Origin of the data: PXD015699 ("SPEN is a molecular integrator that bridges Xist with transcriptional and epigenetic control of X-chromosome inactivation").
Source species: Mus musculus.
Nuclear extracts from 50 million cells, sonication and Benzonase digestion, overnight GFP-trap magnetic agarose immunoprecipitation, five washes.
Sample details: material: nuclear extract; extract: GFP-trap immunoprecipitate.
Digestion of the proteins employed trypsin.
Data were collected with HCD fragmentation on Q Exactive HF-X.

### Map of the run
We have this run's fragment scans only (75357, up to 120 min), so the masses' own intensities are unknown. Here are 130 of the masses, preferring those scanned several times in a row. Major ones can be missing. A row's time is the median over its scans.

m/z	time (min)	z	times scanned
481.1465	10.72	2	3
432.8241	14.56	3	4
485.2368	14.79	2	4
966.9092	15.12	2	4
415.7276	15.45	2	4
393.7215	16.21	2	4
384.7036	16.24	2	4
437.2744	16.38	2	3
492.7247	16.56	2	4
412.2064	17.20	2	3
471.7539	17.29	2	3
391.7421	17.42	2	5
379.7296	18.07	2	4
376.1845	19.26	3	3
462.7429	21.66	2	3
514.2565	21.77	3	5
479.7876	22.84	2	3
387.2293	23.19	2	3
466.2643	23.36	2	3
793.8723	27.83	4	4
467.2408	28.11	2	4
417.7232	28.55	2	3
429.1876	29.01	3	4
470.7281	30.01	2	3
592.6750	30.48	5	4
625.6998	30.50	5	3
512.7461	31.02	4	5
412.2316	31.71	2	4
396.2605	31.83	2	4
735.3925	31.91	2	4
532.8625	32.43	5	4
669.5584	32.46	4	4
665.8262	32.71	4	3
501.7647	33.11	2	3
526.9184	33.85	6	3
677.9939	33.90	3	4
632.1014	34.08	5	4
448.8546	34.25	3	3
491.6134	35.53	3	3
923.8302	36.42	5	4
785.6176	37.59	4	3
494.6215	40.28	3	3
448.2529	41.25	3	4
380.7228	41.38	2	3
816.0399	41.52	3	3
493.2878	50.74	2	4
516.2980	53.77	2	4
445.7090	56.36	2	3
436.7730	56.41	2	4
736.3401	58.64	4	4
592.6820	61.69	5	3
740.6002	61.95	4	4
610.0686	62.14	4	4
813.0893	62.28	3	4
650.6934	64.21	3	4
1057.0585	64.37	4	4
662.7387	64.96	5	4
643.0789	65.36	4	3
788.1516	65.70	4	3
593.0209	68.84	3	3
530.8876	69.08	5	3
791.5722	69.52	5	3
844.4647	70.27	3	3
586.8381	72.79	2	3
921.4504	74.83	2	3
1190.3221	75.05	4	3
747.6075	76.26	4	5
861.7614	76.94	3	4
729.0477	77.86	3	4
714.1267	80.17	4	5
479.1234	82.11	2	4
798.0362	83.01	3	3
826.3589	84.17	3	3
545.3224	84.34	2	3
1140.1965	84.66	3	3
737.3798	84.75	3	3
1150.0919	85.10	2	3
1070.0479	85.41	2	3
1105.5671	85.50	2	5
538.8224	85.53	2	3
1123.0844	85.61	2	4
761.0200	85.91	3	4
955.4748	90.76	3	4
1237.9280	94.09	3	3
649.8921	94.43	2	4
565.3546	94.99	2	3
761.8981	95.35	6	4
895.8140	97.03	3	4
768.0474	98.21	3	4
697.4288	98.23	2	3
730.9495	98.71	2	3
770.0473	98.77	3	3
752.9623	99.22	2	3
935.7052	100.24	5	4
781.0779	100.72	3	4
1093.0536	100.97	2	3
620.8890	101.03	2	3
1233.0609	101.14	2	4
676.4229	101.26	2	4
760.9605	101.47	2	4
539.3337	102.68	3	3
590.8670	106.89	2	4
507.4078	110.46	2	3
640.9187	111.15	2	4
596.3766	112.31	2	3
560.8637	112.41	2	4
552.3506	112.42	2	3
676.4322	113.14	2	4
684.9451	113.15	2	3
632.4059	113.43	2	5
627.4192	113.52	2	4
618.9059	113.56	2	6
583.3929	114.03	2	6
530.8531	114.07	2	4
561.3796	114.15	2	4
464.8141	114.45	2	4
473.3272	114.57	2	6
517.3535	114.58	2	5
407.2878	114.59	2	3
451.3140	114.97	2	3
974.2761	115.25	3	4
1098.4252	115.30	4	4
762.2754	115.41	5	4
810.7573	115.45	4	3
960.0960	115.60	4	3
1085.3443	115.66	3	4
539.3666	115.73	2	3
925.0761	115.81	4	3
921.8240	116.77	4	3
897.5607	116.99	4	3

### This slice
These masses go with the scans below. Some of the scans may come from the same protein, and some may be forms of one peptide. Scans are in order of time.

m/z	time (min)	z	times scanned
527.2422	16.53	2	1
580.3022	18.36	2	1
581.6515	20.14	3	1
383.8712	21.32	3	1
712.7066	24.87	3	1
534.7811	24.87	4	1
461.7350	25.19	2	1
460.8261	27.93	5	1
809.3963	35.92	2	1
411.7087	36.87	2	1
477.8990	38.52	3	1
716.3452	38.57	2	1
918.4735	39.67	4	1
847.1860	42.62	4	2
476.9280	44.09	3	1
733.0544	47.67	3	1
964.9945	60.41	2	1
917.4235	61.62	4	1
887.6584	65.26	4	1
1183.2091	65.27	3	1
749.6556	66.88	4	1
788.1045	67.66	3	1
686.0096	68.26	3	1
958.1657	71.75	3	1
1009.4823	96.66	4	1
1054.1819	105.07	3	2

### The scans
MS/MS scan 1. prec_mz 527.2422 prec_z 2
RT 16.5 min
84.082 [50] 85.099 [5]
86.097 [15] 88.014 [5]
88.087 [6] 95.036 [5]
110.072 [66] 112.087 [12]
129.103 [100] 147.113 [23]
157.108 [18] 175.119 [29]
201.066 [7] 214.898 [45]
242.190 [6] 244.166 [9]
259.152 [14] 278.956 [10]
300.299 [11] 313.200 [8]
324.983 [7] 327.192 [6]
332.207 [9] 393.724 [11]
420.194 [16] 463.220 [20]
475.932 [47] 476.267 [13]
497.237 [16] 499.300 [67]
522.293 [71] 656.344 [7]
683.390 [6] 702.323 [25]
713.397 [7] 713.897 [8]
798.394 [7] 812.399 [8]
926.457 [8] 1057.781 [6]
Assignments: none
ID: no peptide assigned

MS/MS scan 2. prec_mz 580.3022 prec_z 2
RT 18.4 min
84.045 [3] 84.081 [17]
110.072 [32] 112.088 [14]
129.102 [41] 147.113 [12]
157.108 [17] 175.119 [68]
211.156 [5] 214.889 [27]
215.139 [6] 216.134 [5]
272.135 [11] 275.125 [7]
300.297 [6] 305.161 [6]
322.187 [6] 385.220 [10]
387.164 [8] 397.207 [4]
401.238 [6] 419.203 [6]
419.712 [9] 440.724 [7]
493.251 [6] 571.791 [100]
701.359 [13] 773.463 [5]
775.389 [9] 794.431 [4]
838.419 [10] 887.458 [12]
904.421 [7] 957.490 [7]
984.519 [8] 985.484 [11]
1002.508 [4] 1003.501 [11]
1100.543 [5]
Assignments: precursor-NH3^2 (571.791); y1 (175.119); Imm-H (110.072); y1-H2O (157.108); Imm-R-NH3 (112.088); b6 (701.359); y8 (1003.501); b8 (985.484); b3 (385.220); b7 (838.419); b7^2 (419.712); y6 (775.389); y7 (904.421); a8 (957.490); b8^2 (493.251); y2-NH3 (305.161); y2 (322.187); Imm-E-H2O (84.045)
ID: RVETSQHFR, secure, 99%
Source protein: Lamina-associated polypeptide 2, isoforms beta/delta/epsilon/gamma (Tmpo, Q61029)

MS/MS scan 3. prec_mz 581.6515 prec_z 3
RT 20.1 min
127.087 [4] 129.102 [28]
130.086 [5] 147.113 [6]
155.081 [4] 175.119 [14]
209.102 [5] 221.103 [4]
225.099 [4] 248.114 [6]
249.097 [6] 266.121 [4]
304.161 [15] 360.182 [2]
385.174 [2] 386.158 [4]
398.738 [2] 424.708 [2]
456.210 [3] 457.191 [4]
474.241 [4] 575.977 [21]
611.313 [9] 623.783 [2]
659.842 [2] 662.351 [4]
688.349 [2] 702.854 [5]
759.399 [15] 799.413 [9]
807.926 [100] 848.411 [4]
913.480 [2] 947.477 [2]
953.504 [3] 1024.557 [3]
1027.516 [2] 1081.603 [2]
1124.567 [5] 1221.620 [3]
Assignments: y14^2 (807.926); precursor-NH3^3 (575.977); y13^2 (759.399); y2 (304.161); y1 (175.119); y14-NH3^2 (799.413); y12^2 (702.854); y8^2 (474.241); y5 (662.351); y7 (848.411); y8 (947.477); b10 (1081.603); y7^2 (424.708); b7^2 (398.738)
ID: KPLTRAEVGEKTEER, secure, 99%
Source protein: Lamina-associated polypeptide 2, isoforms beta/delta/epsilon/gamma (Tmpo, Q61029)

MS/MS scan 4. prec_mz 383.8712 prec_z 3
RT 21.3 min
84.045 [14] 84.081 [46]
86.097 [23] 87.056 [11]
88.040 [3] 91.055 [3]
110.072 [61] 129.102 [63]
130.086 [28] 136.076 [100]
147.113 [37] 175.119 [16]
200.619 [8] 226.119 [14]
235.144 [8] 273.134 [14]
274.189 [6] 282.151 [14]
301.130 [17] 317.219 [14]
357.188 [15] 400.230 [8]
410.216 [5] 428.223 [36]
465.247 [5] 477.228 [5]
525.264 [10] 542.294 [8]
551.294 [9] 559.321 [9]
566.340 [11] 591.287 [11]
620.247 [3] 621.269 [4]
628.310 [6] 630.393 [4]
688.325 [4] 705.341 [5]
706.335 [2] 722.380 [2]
Assignments: Imm-Y (136.076); y1-H2O (129.102); Imm-K-NH3 (84.081); y1 (147.113); b4 (428.223); y1-NH3 (130.086); Imm-L/I (86.097); b3 (357.188); Imm-E-H2O (84.045); y3 (317.219); b5 (591.287); Imm-N (87.056); y5 (559.321); y5-NH3 (542.294); a4 (400.230); b4-H2O (410.216); b6 (705.341); y6 (722.380)
ID: AREAYNQGLK, secure, 99%
Source protein: Pre-mRNA-processing factor 6 (Prpf6, Q91YR7)

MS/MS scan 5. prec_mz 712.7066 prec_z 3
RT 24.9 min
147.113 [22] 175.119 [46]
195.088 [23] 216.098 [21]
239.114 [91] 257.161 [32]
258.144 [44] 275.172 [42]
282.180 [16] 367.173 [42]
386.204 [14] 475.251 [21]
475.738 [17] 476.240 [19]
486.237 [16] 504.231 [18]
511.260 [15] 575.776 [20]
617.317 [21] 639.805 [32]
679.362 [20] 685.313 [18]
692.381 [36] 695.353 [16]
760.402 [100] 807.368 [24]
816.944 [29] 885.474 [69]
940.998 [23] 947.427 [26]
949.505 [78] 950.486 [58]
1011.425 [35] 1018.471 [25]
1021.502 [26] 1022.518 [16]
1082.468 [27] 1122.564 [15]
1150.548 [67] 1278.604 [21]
Assignments: y13^2 (760.402); b2 (239.114); y16^2 (949.505); y15^2 (885.474); y1 (175.119); b3 (367.173); y14^2 (816.944); y16-NH3^2 (940.998); b5 (617.317); a4 (476.240); b4 (504.231); int NLTG (386.204)
ID: THQHIPYRENKNLTGTAR, probable, 90%
Source protein: Casein kinase I isoform delta (Csnk1d, Q9DC28) (or a close relative)
Likely interfering peptide: RLHGLDEEAEQK, 2+, precursor 712.86. Ions: y1 (147.113); y2 (275.172); y4 (475.251); b6 (692.381); y9 (1018.471); b9 (1021.502); b10 (1150.548); b11 (1278.604)

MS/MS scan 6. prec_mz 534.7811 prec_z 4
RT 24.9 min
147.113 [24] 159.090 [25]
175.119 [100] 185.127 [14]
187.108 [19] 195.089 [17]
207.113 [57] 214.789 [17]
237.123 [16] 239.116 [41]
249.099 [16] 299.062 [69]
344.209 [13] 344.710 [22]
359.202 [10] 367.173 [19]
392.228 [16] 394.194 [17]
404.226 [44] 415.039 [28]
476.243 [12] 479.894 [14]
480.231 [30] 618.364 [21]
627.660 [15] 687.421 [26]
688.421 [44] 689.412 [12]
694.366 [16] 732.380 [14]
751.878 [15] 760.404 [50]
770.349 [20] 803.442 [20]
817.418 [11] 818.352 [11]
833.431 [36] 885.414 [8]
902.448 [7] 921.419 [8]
The same neutral mass as scan 5, at another charge and at about the same time. The peaks in common include that scan's b2, b3, y1 and y13^2.
Assignments: y1 (175.119); y13^2 (760.404); y4 (404.226); b2 (239.116); y6 (618.364); b3 (367.173)
ID: THQHIPYRENKNLTGTAR, probable, 90%
Source protein: Casein kinase I isoform delta (Csnk1d, Q9DC28) (or a close relative)

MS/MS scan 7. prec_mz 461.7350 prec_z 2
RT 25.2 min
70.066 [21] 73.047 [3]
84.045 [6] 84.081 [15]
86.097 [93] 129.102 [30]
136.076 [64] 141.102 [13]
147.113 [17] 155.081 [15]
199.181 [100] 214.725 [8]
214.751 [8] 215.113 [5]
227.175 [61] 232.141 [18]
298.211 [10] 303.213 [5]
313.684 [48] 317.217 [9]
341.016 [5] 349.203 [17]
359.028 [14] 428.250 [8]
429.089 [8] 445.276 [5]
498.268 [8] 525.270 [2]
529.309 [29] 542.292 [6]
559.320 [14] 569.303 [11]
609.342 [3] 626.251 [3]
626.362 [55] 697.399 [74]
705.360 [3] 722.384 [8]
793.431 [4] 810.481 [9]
Relative to scan 4, the neutral mass is about 227.14 Da lighter. Shared peaks include that scan's y1, y3, y5 and y6.
Assignments: Imm-L/I (86.097); Imm-Y (136.076); y1-H2O (129.102); y1 (147.113); Imm-K-NH3 (84.081); y5 (559.320); y3 (317.217); y4-NH3 (428.250); y6 (722.384); y5-NH3 (542.292); Imm-E-H2O (84.045); y4 (445.276); y6-NH3 (705.360)
ID: EAYNQGLK, secure, 99%
Source protein: Pre-mRNA-processing factor 6 (Prpf6, Q91YR7)

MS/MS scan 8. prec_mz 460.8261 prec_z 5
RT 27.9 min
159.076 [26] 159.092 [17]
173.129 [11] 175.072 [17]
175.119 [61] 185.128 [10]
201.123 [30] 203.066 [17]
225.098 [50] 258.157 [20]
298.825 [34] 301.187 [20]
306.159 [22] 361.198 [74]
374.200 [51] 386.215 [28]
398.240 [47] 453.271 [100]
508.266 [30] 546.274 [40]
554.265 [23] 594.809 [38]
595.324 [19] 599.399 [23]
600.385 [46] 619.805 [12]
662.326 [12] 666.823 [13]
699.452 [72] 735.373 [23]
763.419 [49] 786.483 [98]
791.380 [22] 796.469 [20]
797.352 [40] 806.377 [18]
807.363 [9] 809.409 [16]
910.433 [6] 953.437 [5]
Assignments: y4 (398.240); y11^2 (594.809); y3 (301.187); b2 (203.066); a2 (175.072); y19^3 (662.326)
ID: SDIGPARDANDPVDDRHAPPGK, probable, 90%
Source protein: Pre-mRNA-processing factor 6 (Prpf6, Q91YR7)

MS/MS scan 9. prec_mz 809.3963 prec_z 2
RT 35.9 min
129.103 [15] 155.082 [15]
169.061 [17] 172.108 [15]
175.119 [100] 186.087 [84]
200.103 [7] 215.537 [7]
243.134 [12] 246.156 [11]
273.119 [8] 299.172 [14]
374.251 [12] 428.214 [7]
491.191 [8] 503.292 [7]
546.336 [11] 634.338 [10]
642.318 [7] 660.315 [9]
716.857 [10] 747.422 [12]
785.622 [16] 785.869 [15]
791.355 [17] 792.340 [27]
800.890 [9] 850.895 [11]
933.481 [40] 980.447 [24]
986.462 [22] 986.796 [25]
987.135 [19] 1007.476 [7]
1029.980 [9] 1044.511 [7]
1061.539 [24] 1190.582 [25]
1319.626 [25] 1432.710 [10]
Assignments: y1 (175.119); b2 (186.087); y8 (933.481); y10 (1190.582); y11 (1319.626); y9 (1061.539); b2-NH3 (169.061); b3 (299.172); y6 (747.422); int IE (243.134); y3 (374.251); y2 (246.156); y5 (634.338); y12^2 (716.857); y12 (1432.710); y11^2 (660.315); precursor-NH3^2 (800.890); y4 (503.292); b4 (428.214); y9-NH3 (1044.511)
ID: GQIEEQGELMEKAR, secure, 99%
Source protein: Pre-mRNA-processing factor 6 (Prpf6, Q91YR7)

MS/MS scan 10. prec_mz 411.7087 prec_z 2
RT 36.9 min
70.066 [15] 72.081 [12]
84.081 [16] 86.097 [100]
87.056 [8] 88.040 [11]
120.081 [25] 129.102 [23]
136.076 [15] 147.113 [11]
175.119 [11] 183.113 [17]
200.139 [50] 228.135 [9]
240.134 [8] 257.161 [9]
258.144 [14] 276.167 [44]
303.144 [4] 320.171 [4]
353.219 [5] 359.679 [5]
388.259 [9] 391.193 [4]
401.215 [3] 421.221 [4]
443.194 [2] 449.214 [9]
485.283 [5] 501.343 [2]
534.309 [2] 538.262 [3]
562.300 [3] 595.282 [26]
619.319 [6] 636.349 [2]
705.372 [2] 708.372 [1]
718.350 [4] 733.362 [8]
Assignments: Imm-L/I (86.097); a2 (200.139); y2 (276.167); y5 (595.282); Imm-F (120.081); Imm-D (88.040); y1 (175.119); b2 (228.135); a3 (257.161); a1 (87.056); y3 (391.193); y4 (538.262); y6 (708.372)
ID: NLGFDTR, secure, 99%
Source protein: ATP-dependent 6-phosphofructokinase, platelet type (Pfkp, Q9WUA3)
Likely interfering peptide: YRELGNIIQK, 3+, precursor 411.90. Ions: y1 (147.113); b2 (320.171); b3 (449.214); y4 (501.343); b4 (562.300); b5 (619.319); b6 (733.362)

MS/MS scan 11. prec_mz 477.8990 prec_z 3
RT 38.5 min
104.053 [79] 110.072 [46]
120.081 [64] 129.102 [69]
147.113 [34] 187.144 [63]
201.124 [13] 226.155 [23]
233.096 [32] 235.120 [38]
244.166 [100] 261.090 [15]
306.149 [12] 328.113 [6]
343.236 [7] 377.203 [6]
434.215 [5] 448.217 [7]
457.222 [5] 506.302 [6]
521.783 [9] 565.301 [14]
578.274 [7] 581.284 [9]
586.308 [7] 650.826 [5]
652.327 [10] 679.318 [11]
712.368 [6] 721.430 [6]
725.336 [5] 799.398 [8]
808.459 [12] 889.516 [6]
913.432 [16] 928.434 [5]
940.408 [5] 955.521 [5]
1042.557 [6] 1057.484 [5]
Assignments: y2 (244.166); Imm-M (104.053); y1-H2O (129.102); Imm-F (120.081); y1 (147.113); a2 (233.096); y2-H2O (226.155); b2 (261.090); y7 (808.459); y9^2 (521.783); y10^2 (586.308); y3 (343.236); y6 (721.430); y4 (506.302); y9 (1042.557); y8 (955.521); y11^2 (650.826)
ID: MEESFSSKYVPK, secure, 99%
Source protein: Lamina-associated polypeptide 2, isoforms beta/delta/epsilon/gamma (Tmpo, Q61029)

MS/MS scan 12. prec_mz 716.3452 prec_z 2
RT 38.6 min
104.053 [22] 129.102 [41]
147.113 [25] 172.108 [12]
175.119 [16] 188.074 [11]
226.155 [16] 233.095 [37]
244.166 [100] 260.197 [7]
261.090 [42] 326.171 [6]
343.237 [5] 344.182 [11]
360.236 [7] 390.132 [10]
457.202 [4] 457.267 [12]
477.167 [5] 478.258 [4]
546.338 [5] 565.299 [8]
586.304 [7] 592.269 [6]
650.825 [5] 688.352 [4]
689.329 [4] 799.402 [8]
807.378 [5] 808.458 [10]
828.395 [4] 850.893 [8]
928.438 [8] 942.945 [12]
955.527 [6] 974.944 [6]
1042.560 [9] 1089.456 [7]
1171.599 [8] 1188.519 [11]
The same neutral mass as scan 11, at another charge and at about the same time. The peaks in common include scan 11's y1, y2, y3, y7, y8, y9, y10^2 and y11^2.
Assignments: y2 (244.166); b2 (261.090); y1-H2O (129.102); a2 (233.095); y1 (147.113); Imm-M (104.053); y2-H2O (226.155); b10 (1188.519); b3 (390.132); y7 (808.458); y9 (1042.560); y10 (1171.599); b9 (1089.456); y10^2 (586.304); y8 (955.527); y3 (343.237); y11^2 (650.825); b4 (477.167); y8^2 (478.258)
ID: MEESFSSKYVPK, secure, 99%
Source protein: Lamina-associated polypeptide 2, isoforms beta/delta/epsilon/gamma (Tmpo, Q61029)

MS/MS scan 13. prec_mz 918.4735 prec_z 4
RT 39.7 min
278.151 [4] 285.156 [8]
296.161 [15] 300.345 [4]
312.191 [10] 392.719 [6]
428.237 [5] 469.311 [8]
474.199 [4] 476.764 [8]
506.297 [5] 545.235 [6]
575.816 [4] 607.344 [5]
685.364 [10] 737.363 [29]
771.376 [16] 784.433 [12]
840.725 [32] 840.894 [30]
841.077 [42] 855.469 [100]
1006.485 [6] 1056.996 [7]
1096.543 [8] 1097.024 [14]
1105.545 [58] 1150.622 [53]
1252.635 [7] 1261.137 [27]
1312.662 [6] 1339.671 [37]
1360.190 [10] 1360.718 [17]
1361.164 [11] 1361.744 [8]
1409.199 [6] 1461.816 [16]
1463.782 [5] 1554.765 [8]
Assignments: b8 (855.469); y20^2 (1105.545); b11 (1150.622); y20^3 (737.363); y23^2 (1261.137); b14 (1461.816); int PPT (296.161); y20-NH3^2 (1097.024); b7 (784.433); int TPL (312.191); y25^2 (1360.190); b6 (685.364); b9^2 (476.764); y20-H2O^2 (1096.543); y23-NH3^2 (1252.635); y18^2 (1006.485); b7^2 (392.719); int PPTPLT (607.344); b8^2 (428.237); int PPTPL (506.297); b11^2 (575.816); int PPT-H2O (278.151)
ID: LRGTQEVAPPTPLTPTSHTANTSPRPVSGMERER, uncertain, 60%
Source protein: Casein kinase I isoform delta (Csnk1d, Q9DC28), if the peptide is right

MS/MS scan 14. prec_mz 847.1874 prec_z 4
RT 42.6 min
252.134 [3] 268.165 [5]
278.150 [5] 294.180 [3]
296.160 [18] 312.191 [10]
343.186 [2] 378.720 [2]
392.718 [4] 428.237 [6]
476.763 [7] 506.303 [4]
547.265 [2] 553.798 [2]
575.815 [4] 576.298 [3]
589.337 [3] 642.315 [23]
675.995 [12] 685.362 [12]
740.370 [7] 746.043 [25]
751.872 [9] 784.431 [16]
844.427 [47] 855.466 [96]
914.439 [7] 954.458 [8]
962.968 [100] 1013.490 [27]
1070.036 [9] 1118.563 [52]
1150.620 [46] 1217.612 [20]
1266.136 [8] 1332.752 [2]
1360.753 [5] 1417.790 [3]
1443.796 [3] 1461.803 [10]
Assignments: y18^2 (962.968); b8 (855.466); y21^2 (1118.563); y24^3 (844.427); b11 (1150.620); y19^2 (1013.490); y21^3 (746.043); y18^3 (642.315); y23^2 (1217.612); int PPT (296.160); b7 (784.431); y19^3 (675.995); b6 (685.362); int TPL (312.191); b14 (1461.803); y14^2 (751.872); y20^2 (1070.036); y18-NH3^2 (954.458); y24^2 (1266.136); b9^2 (476.763); y17^2 (914.439); b8^2 (428.237); int PPT-H2O (278.150); int VAP (268.165); b13 (1360.753); b7^2 (392.718); b11^2 (575.815); b14-H2O (1443.796); int TPL-H2O (294.180); b6^2 (343.186); y15^3 (547.265)
ID: LRGTQEVAPPTPLTPTSHTANTSPRPVSGMER, probable, 90%
Source protein: Casein kinase I isoform delta (Csnk1d, Q9DC28)

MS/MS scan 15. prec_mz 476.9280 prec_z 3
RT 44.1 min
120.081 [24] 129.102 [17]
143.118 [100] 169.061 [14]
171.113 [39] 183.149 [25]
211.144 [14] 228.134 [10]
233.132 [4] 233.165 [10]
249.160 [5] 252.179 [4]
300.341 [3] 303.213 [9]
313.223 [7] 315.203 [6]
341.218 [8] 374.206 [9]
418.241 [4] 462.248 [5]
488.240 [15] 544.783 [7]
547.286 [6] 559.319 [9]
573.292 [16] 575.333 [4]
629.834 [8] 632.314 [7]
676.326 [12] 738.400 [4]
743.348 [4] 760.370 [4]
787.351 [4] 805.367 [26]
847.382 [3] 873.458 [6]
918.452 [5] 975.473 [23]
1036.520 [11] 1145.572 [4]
Assignments: a2 (143.118); b2 (171.113); y6 (805.367); y8 (975.473); y1-H2O (129.102); y10^2 (573.292); y8^2 (488.240); y5 (676.326); int GIG (228.134); y2 (303.213); y11^2 (629.834); b4 (341.218); a4 (313.223); y9^2 (544.783); y4 (547.286); y7 (918.452); y3 (418.241); y10 (1145.572); y6-H2O (787.351)
ID: AVIGIGIEEEDRK, secure, 99%
Source protein: Pre-mRNA-processing factor 6 (Prpf6, Q91YR7)
Likely interfering peptide: GQPIYIQFSNHK, 3+, precursor 477.92. Ions: y5 (632.314); y6 (760.370); y7 (873.458); y8 (1036.520)

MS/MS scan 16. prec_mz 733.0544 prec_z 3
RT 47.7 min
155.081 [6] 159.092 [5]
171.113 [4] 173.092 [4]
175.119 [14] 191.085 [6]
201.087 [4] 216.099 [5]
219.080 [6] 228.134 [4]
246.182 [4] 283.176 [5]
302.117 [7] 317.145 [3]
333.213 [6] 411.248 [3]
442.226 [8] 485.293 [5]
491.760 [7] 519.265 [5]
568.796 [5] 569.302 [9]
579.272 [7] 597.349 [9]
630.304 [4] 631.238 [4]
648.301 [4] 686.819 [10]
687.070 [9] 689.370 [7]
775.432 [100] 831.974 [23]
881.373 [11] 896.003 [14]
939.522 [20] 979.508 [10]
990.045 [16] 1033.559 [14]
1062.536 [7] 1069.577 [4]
Assignments: y15^2 (775.432); y16^2 (831.974); y18^2 (939.522); y19^2 (990.045); y20^2 (1033.559); y1 (175.119); y17^2 (896.003); y5 (597.349); b3-H2O (302.117); a2 (191.085); int PG (155.081); b2 (219.080); int SQ (216.099); b6 (648.301); int VA (171.113); y10 (1069.577); y3 (411.248); int TSQ (317.145)
ID: MSTSQIPGRVASSGLQSVVHR, secure, 99%
Source protein: Casein kinase I isoform delta (Csnk1d, Q9DC28)

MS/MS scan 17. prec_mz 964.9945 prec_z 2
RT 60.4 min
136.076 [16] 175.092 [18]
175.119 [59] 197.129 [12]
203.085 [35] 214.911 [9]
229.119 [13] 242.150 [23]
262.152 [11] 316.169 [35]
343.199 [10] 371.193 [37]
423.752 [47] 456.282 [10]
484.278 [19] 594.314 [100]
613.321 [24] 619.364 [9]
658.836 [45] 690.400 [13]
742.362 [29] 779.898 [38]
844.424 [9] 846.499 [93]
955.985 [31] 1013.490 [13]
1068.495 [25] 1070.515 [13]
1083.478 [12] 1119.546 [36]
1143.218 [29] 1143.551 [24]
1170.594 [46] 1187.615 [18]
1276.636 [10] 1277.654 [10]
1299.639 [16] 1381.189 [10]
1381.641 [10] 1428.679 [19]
Assignments: y10^2 (594.314); y7 (846.499); y1 (175.119); y10-NH3 (1170.594); y11^2 (658.836); y13^2 (779.898); b4 (371.193); precursor-H2O^2 (955.985); b7 (742.362); b6 (613.321); b3 (242.150); b5 (484.278); y12-NH3 (1428.679); y10 (1187.615); y11-NH3 (1299.639); int VE (229.119); b10 (1083.478); y2 (262.152); a5 (456.282); a4 (343.199); y14^2 (844.424); y5 (619.364)
ID: AAVELEEPEDARIMLSR, secure, 99%
Source protein: Pre-mRNA-processing factor 6 (Prpf6, Q91YR7)

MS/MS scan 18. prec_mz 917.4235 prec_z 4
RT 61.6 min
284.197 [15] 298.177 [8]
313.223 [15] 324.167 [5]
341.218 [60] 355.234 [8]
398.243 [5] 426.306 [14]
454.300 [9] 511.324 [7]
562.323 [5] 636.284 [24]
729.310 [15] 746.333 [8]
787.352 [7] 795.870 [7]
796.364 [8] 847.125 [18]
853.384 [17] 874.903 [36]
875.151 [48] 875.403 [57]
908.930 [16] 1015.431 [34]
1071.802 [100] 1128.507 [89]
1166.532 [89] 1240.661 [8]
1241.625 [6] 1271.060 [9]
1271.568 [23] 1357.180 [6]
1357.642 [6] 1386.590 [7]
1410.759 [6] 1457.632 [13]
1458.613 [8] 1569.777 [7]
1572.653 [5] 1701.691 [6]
Assignments: none
ID: no confident match

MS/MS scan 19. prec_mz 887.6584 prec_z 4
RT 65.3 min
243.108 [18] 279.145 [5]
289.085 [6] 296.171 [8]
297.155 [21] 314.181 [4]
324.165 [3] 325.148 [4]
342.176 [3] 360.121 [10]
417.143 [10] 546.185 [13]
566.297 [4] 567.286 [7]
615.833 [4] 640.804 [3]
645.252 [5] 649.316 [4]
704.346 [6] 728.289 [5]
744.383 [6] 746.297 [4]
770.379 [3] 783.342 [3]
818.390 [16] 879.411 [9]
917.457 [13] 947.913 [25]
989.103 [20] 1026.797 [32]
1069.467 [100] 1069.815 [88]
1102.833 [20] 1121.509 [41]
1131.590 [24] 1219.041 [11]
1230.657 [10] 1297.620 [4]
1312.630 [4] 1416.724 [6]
Assignments: y20^2 (1069.467); y30^3 (1121.509); y18^2 (947.913); int AGS(-h2o)V (297.155); b3 (243.108); b14-H2O^2 (818.390); y22^2 (1219.041); b4-NH3 (325.148); b6-H2O (566.297); a4 (314.181); b11 (1297.620); b11^2 (649.316); y15^2 (783.342); b11-NH3^2 (640.804); b4 (342.176); b4-H2O (324.165)
ID: ANGVEINREQWIQDAEECDRAGS(-h2o)VATCQAVM(ox)R, outside chance, 10%; or ANGVEINREQWIQDAEECD(-h2o)RAGSVATCQAVM(ox)R, outside chance, 10%; or ANGVEINREQWIQDAEECDRAGSVAT(-h2o)CQAVM(ox)R, outside chance, 10%
Source protein: Pre-mRNA-processing factor 6 (Prpf6, Q91YR7), if the peptide is right

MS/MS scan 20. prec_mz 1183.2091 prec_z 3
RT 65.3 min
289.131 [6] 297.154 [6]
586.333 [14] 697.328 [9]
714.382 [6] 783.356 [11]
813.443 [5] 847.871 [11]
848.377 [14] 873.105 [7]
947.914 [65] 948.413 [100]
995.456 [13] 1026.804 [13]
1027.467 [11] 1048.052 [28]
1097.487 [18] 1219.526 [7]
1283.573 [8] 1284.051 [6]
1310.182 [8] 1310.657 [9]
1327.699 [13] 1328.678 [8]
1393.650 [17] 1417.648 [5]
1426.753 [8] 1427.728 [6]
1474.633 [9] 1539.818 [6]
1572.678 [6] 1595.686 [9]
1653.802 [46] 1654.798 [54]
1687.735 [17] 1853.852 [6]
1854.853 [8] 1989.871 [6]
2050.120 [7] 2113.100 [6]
Assignments: y18^2 13C (948.413); y18^2 (947.914); b14 13C (1654.798); b14 (1653.802); y16^2 13C (848.377); y15^2 (783.356); y16^2 (847.871); b16 13C (1854.853); int AGS(-h2o)V (297.154); b16 (1853.852)
ID: ANGVEINREQWIQDAEECDRAGS(-h2o)VATCQAVM(ox)R, outside chance, 15%; or ANGVEINREQWIQDAEECD(-h2o)RAGSVATCQAVM(ox)R, outside chance, 10%; or ANGVEINREQWIQDAEECDRAGSVAT(-h2o)CQAVM(ox)R, outside chance, 10%
Source protein: Pre-mRNA-processing factor 6 (Prpf6, Q91YR7), if the peptide is right

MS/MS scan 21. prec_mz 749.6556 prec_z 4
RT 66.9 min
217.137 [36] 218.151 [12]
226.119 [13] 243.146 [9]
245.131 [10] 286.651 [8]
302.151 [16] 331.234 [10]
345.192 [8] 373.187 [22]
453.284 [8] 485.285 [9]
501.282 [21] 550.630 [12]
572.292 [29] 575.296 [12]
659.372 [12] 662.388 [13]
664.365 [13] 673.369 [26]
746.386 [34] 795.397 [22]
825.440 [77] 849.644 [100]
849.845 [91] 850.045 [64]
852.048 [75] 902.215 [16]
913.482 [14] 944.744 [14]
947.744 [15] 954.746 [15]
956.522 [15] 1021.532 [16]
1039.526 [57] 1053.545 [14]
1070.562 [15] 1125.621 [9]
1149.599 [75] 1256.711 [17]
Assignments: y15^2 (825.440); y10 (1149.599); b8 (746.386); b13^2 (673.369); int PGFA (373.187); int PGFAK (501.282); int FPG (302.151); b10 (956.522); b11 (1070.562); b11-NH3 (1053.545); b13-H2O^2 (664.365); y2 (218.151); y15^3 (550.630); y3 (331.234); int PLNK (453.284)
ID: AGASSMKLPLNKFPGFAKPGMEQYLLAK via the M+1 peak, probable, 90%
Source protein: Sorting nexin-9 (Snx9, Q91VH2)

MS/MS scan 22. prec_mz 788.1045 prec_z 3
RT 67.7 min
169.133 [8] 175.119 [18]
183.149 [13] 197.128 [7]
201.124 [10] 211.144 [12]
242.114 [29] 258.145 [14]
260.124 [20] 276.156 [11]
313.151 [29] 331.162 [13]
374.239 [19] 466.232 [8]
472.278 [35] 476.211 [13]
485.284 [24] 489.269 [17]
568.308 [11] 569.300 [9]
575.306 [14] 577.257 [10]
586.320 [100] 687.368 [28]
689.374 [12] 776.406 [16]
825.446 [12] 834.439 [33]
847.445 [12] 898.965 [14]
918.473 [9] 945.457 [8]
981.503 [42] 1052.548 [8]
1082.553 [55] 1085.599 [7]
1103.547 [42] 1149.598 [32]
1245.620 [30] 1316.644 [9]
Assignments: y10 (1149.598); y8-H2O^2 (489.269); y16^2 (898.965); y10^2 (575.306); a2 (183.149); y15^2 (825.446); b2 (211.144); y7-NH3 (847.445); y2-NH3 (201.124); y9 (1052.548); b10 (1085.599)
ID: LPLNKFPGFAKPGMEQYLLAK, probable, 90%
Source protein: Sorting nexin-9 (Snx9, Q91VH2)

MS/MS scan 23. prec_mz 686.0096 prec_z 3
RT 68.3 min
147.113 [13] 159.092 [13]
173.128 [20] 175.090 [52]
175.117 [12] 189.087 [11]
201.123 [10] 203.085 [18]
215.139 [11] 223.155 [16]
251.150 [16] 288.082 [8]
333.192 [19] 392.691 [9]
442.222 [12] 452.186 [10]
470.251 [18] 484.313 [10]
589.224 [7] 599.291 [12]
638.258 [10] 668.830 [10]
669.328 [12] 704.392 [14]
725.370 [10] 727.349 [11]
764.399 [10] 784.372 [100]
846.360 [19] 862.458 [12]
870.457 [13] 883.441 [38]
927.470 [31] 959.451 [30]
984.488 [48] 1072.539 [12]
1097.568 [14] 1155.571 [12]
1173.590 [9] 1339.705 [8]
Assignments: y6 (784.372); a2 (175.090); y8 (984.488); y7 (883.441); y16^2 (927.470); b9 (959.451); int TV-CO (173.128); b8 (846.360); y2 (333.192); y3 (470.251); b2 (203.085); y9 (1097.568); Imm-W (159.092); y1 (147.113); b10 (1072.539); y7^2 (442.222); b11-H2O (1155.571); y4 (599.291); int LT (215.139); y5 (727.349); int KELL (484.313); int GQEH (452.186); int TV (201.123); y6^2 (392.691); b11 (1173.590); int DDG (288.082); y11 (1339.705); b6 (589.224)
ID: AMDDGVKELLTVGQEHWK, secure, 99%
Source protein: Sorting nexin-9 (Snx9, Q91VH2)

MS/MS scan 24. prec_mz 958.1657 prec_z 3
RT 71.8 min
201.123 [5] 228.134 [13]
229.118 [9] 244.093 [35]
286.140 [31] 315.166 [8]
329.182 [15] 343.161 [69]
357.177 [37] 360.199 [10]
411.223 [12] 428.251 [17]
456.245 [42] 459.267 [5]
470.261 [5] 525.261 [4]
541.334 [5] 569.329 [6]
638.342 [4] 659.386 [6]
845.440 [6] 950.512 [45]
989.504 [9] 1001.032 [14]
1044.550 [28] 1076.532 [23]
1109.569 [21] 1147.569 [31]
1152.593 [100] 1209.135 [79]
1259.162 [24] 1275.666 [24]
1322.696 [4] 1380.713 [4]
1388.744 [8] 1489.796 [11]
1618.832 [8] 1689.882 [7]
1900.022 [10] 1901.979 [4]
Assignments: y22^2 (1152.593); y23^2 (1209.135); int DGAV (343.161); y18^2 (950.512); b5 (456.245); b4 (357.177); int NE (244.093); b3 (286.140); y11 (1147.569); y20^2 (1044.550); y12 (1275.666); y10 (1076.532); a5 (428.251); a4 (329.182); y19^2 (1001.032); int GAV (228.134); int PIAE (411.223); y14 (1489.796); y3 (360.199); y18 (1900.022); y9 (989.504); b2 (229.118); y13 (1388.744); y15 (1618.832); y16 (1689.882); b6 (569.329); y16^2 (845.440); y6 (659.386); y4 (459.267); a2 (201.123); a6 (541.334); y12^2 (638.342); y26^2 (1322.696)
ID: IDGAVISESTPIAETIKASSNESLVANR, secure, 99%
Source protein: Lamina-associated polypeptide 2, isoforms beta/delta/epsilon/gamma (Tmpo, Q61029)

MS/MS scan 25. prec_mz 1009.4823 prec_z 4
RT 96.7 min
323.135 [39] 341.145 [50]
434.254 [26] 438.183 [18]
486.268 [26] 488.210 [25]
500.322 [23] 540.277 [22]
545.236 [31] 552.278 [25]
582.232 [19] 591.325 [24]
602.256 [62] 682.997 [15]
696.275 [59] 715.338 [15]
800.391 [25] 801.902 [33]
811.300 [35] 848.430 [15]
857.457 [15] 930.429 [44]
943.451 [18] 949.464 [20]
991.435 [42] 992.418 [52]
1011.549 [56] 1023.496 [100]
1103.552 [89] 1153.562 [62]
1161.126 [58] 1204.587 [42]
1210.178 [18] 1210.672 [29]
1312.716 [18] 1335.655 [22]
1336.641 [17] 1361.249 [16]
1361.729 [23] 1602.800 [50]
Assignments: y20^2 (1023.496); y10 (1103.552); b6 (602.256); y22^2 (1153.562); b3 (341.145); y15 (1602.800); b9 (930.429); y11 (1204.587); b3-H2O (323.135); y15^2 (801.902); b5 (545.236); y3 (434.254); y10^2 (552.278); b4 (488.210); int PGGLNT (540.277); b7 (715.338); y7 (848.430)
ID: (pyro)-QTQFGGLNTPYPGGLNTPYPGGMTPGLMTPGTGELDMRK, probable, 90%
Source protein: Pre-mRNA-processing factor 6 (Prpf6, Q91YR7)

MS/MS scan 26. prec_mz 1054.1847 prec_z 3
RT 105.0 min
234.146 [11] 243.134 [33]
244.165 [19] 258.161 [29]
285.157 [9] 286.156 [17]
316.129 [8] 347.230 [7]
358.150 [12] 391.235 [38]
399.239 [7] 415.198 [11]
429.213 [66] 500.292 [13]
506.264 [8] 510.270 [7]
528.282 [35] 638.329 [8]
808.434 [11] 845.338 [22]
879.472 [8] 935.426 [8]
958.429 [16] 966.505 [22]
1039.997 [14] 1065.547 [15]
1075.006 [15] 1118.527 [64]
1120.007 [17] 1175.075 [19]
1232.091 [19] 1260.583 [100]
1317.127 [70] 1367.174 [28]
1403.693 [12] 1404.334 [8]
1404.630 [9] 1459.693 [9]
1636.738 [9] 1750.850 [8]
Assignments: y22^2 (1260.583); y23^2 (1317.127); b3 (429.213); y19^2 (1118.527); y3 (391.235); b4 (528.282); b2 (243.134); int WV-CO (258.161); y20^2 (1175.075); y21^2 (1232.091); y2 (244.165); int WV (286.156); y18^2 (1075.006); int EWV (415.198); y13 (1636.738); int LGN (285.157); y25^2 (1459.693); int EW (316.129); y4 (506.264); y7 (935.426); y10^2 (638.329); b4-H2O (510.270); int WVL (399.239)
ID: LEWVLGNISAAQELCEEALRHYEDFPK, secure, 99%
Source protein: Pre-mRNA-processing factor 6 (Prpf6, Q91YR7)

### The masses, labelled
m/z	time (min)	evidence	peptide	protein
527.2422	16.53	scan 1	unknown	-
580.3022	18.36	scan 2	RVETSQHFR	Tmpo
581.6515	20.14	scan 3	KPLTRAEVGEKTEER	Tmpo
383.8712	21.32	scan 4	AREAYNQGLK	Prpf6
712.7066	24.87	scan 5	THQHIPYRENKNLTGTAR	Csnk1d (or a close relative)
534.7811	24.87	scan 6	THQHIPYRENKNLTGTAR	Csnk1d (or a close relative)
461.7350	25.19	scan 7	EAYNQGLK	Prpf6
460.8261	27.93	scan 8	SDIGPARDANDPVDDRHAPPGK	Prpf6
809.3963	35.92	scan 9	GQIEEQGELMEKAR	Prpf6
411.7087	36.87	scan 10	NLGFDTR	Pfkp
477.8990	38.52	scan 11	MEESFSSKYVPK	Tmpo
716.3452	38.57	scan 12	MEESFSSKYVPK	Tmpo
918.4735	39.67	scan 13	LRGTQEVAPPTPLTPTSHTANTSPRPVSGMERER (uncertain)	Csnk1d, if the peptide is right
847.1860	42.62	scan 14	LRGTQEVAPPTPLTPTSHTANTSPRPVSGMER	Csnk1d
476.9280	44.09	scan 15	AVIGIGIEEEDRK	Prpf6
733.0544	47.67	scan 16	MSTSQIPGRVASSGLQSVVHR	Csnk1d
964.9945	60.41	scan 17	AAVELEEPEDARIMLSR	Prpf6
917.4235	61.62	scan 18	unknown	-
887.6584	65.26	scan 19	ANGVEINREQWIQDAEECDRAGS(-h2o)VATCQAVM(ox)R (only a guess)	Prpf6, if the peptide is right
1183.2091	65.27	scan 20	ANGVEINREQWIQDAEECDRAGS(-h2o)VATCQAVM(ox)R (only a guess)	Prpf6, if the peptide is right
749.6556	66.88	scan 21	AGASSMKLPLNKFPGFAKPGMEQYLLAK via the M+1 peak	Snx9
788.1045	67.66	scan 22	LPLNKFPGFAKPGMEQYLLAK	Snx9
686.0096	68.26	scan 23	AMDDGVKELLTVGQEHWK	Snx9
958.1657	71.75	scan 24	IDGAVISESTPIAETIKASSNESLVANR	Tmpo
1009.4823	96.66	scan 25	(pyro)-QTQFGGLNTPYPGGLNTPYPGGMTPGLMTPGTGELDMRK	Prpf6
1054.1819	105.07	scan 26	LEWVLGNISAAQELCEEALRHYEDFPK	Prpf6

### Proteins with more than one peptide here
- Scans 2, 3, 11, 12 and 24: 4 peptides of Lamina-associated polypeptide 2, isoforms beta/delta/epsilon/gamma (Tmpo, Q61029). These scans cover residues 260-296, 323-337 and 381-392 of its 452 residues.
- Scans 4, 7, 8, 9, 15, 17, 25 and 26: 8 peptides of Pre-mRNA-processing factor 6 (Prpf6, Q91YR7). These scans cover residues 32-53, 204-242, 409-425, 528-540, 684-710 and 716-737 of its 941 residues. Scans 19 and 20 may belong here too.
- Scans 5, 6, 14 and 16: 3 peptides of Casein kinase I isoform delta (Csnk1d, Q9DC28). These scans cover residues 161-178, 334-365 and 395-415 of its 415 residues. 1 of the peptides could also come from a close relative. Scan 13 may belong here too.
- Scans 21, 22 and 23: 3 peptides of Sorting nexin-9 (Snx9, Q91VH2). These scans cover residues 196-223 and 408-425 of its 595 residues.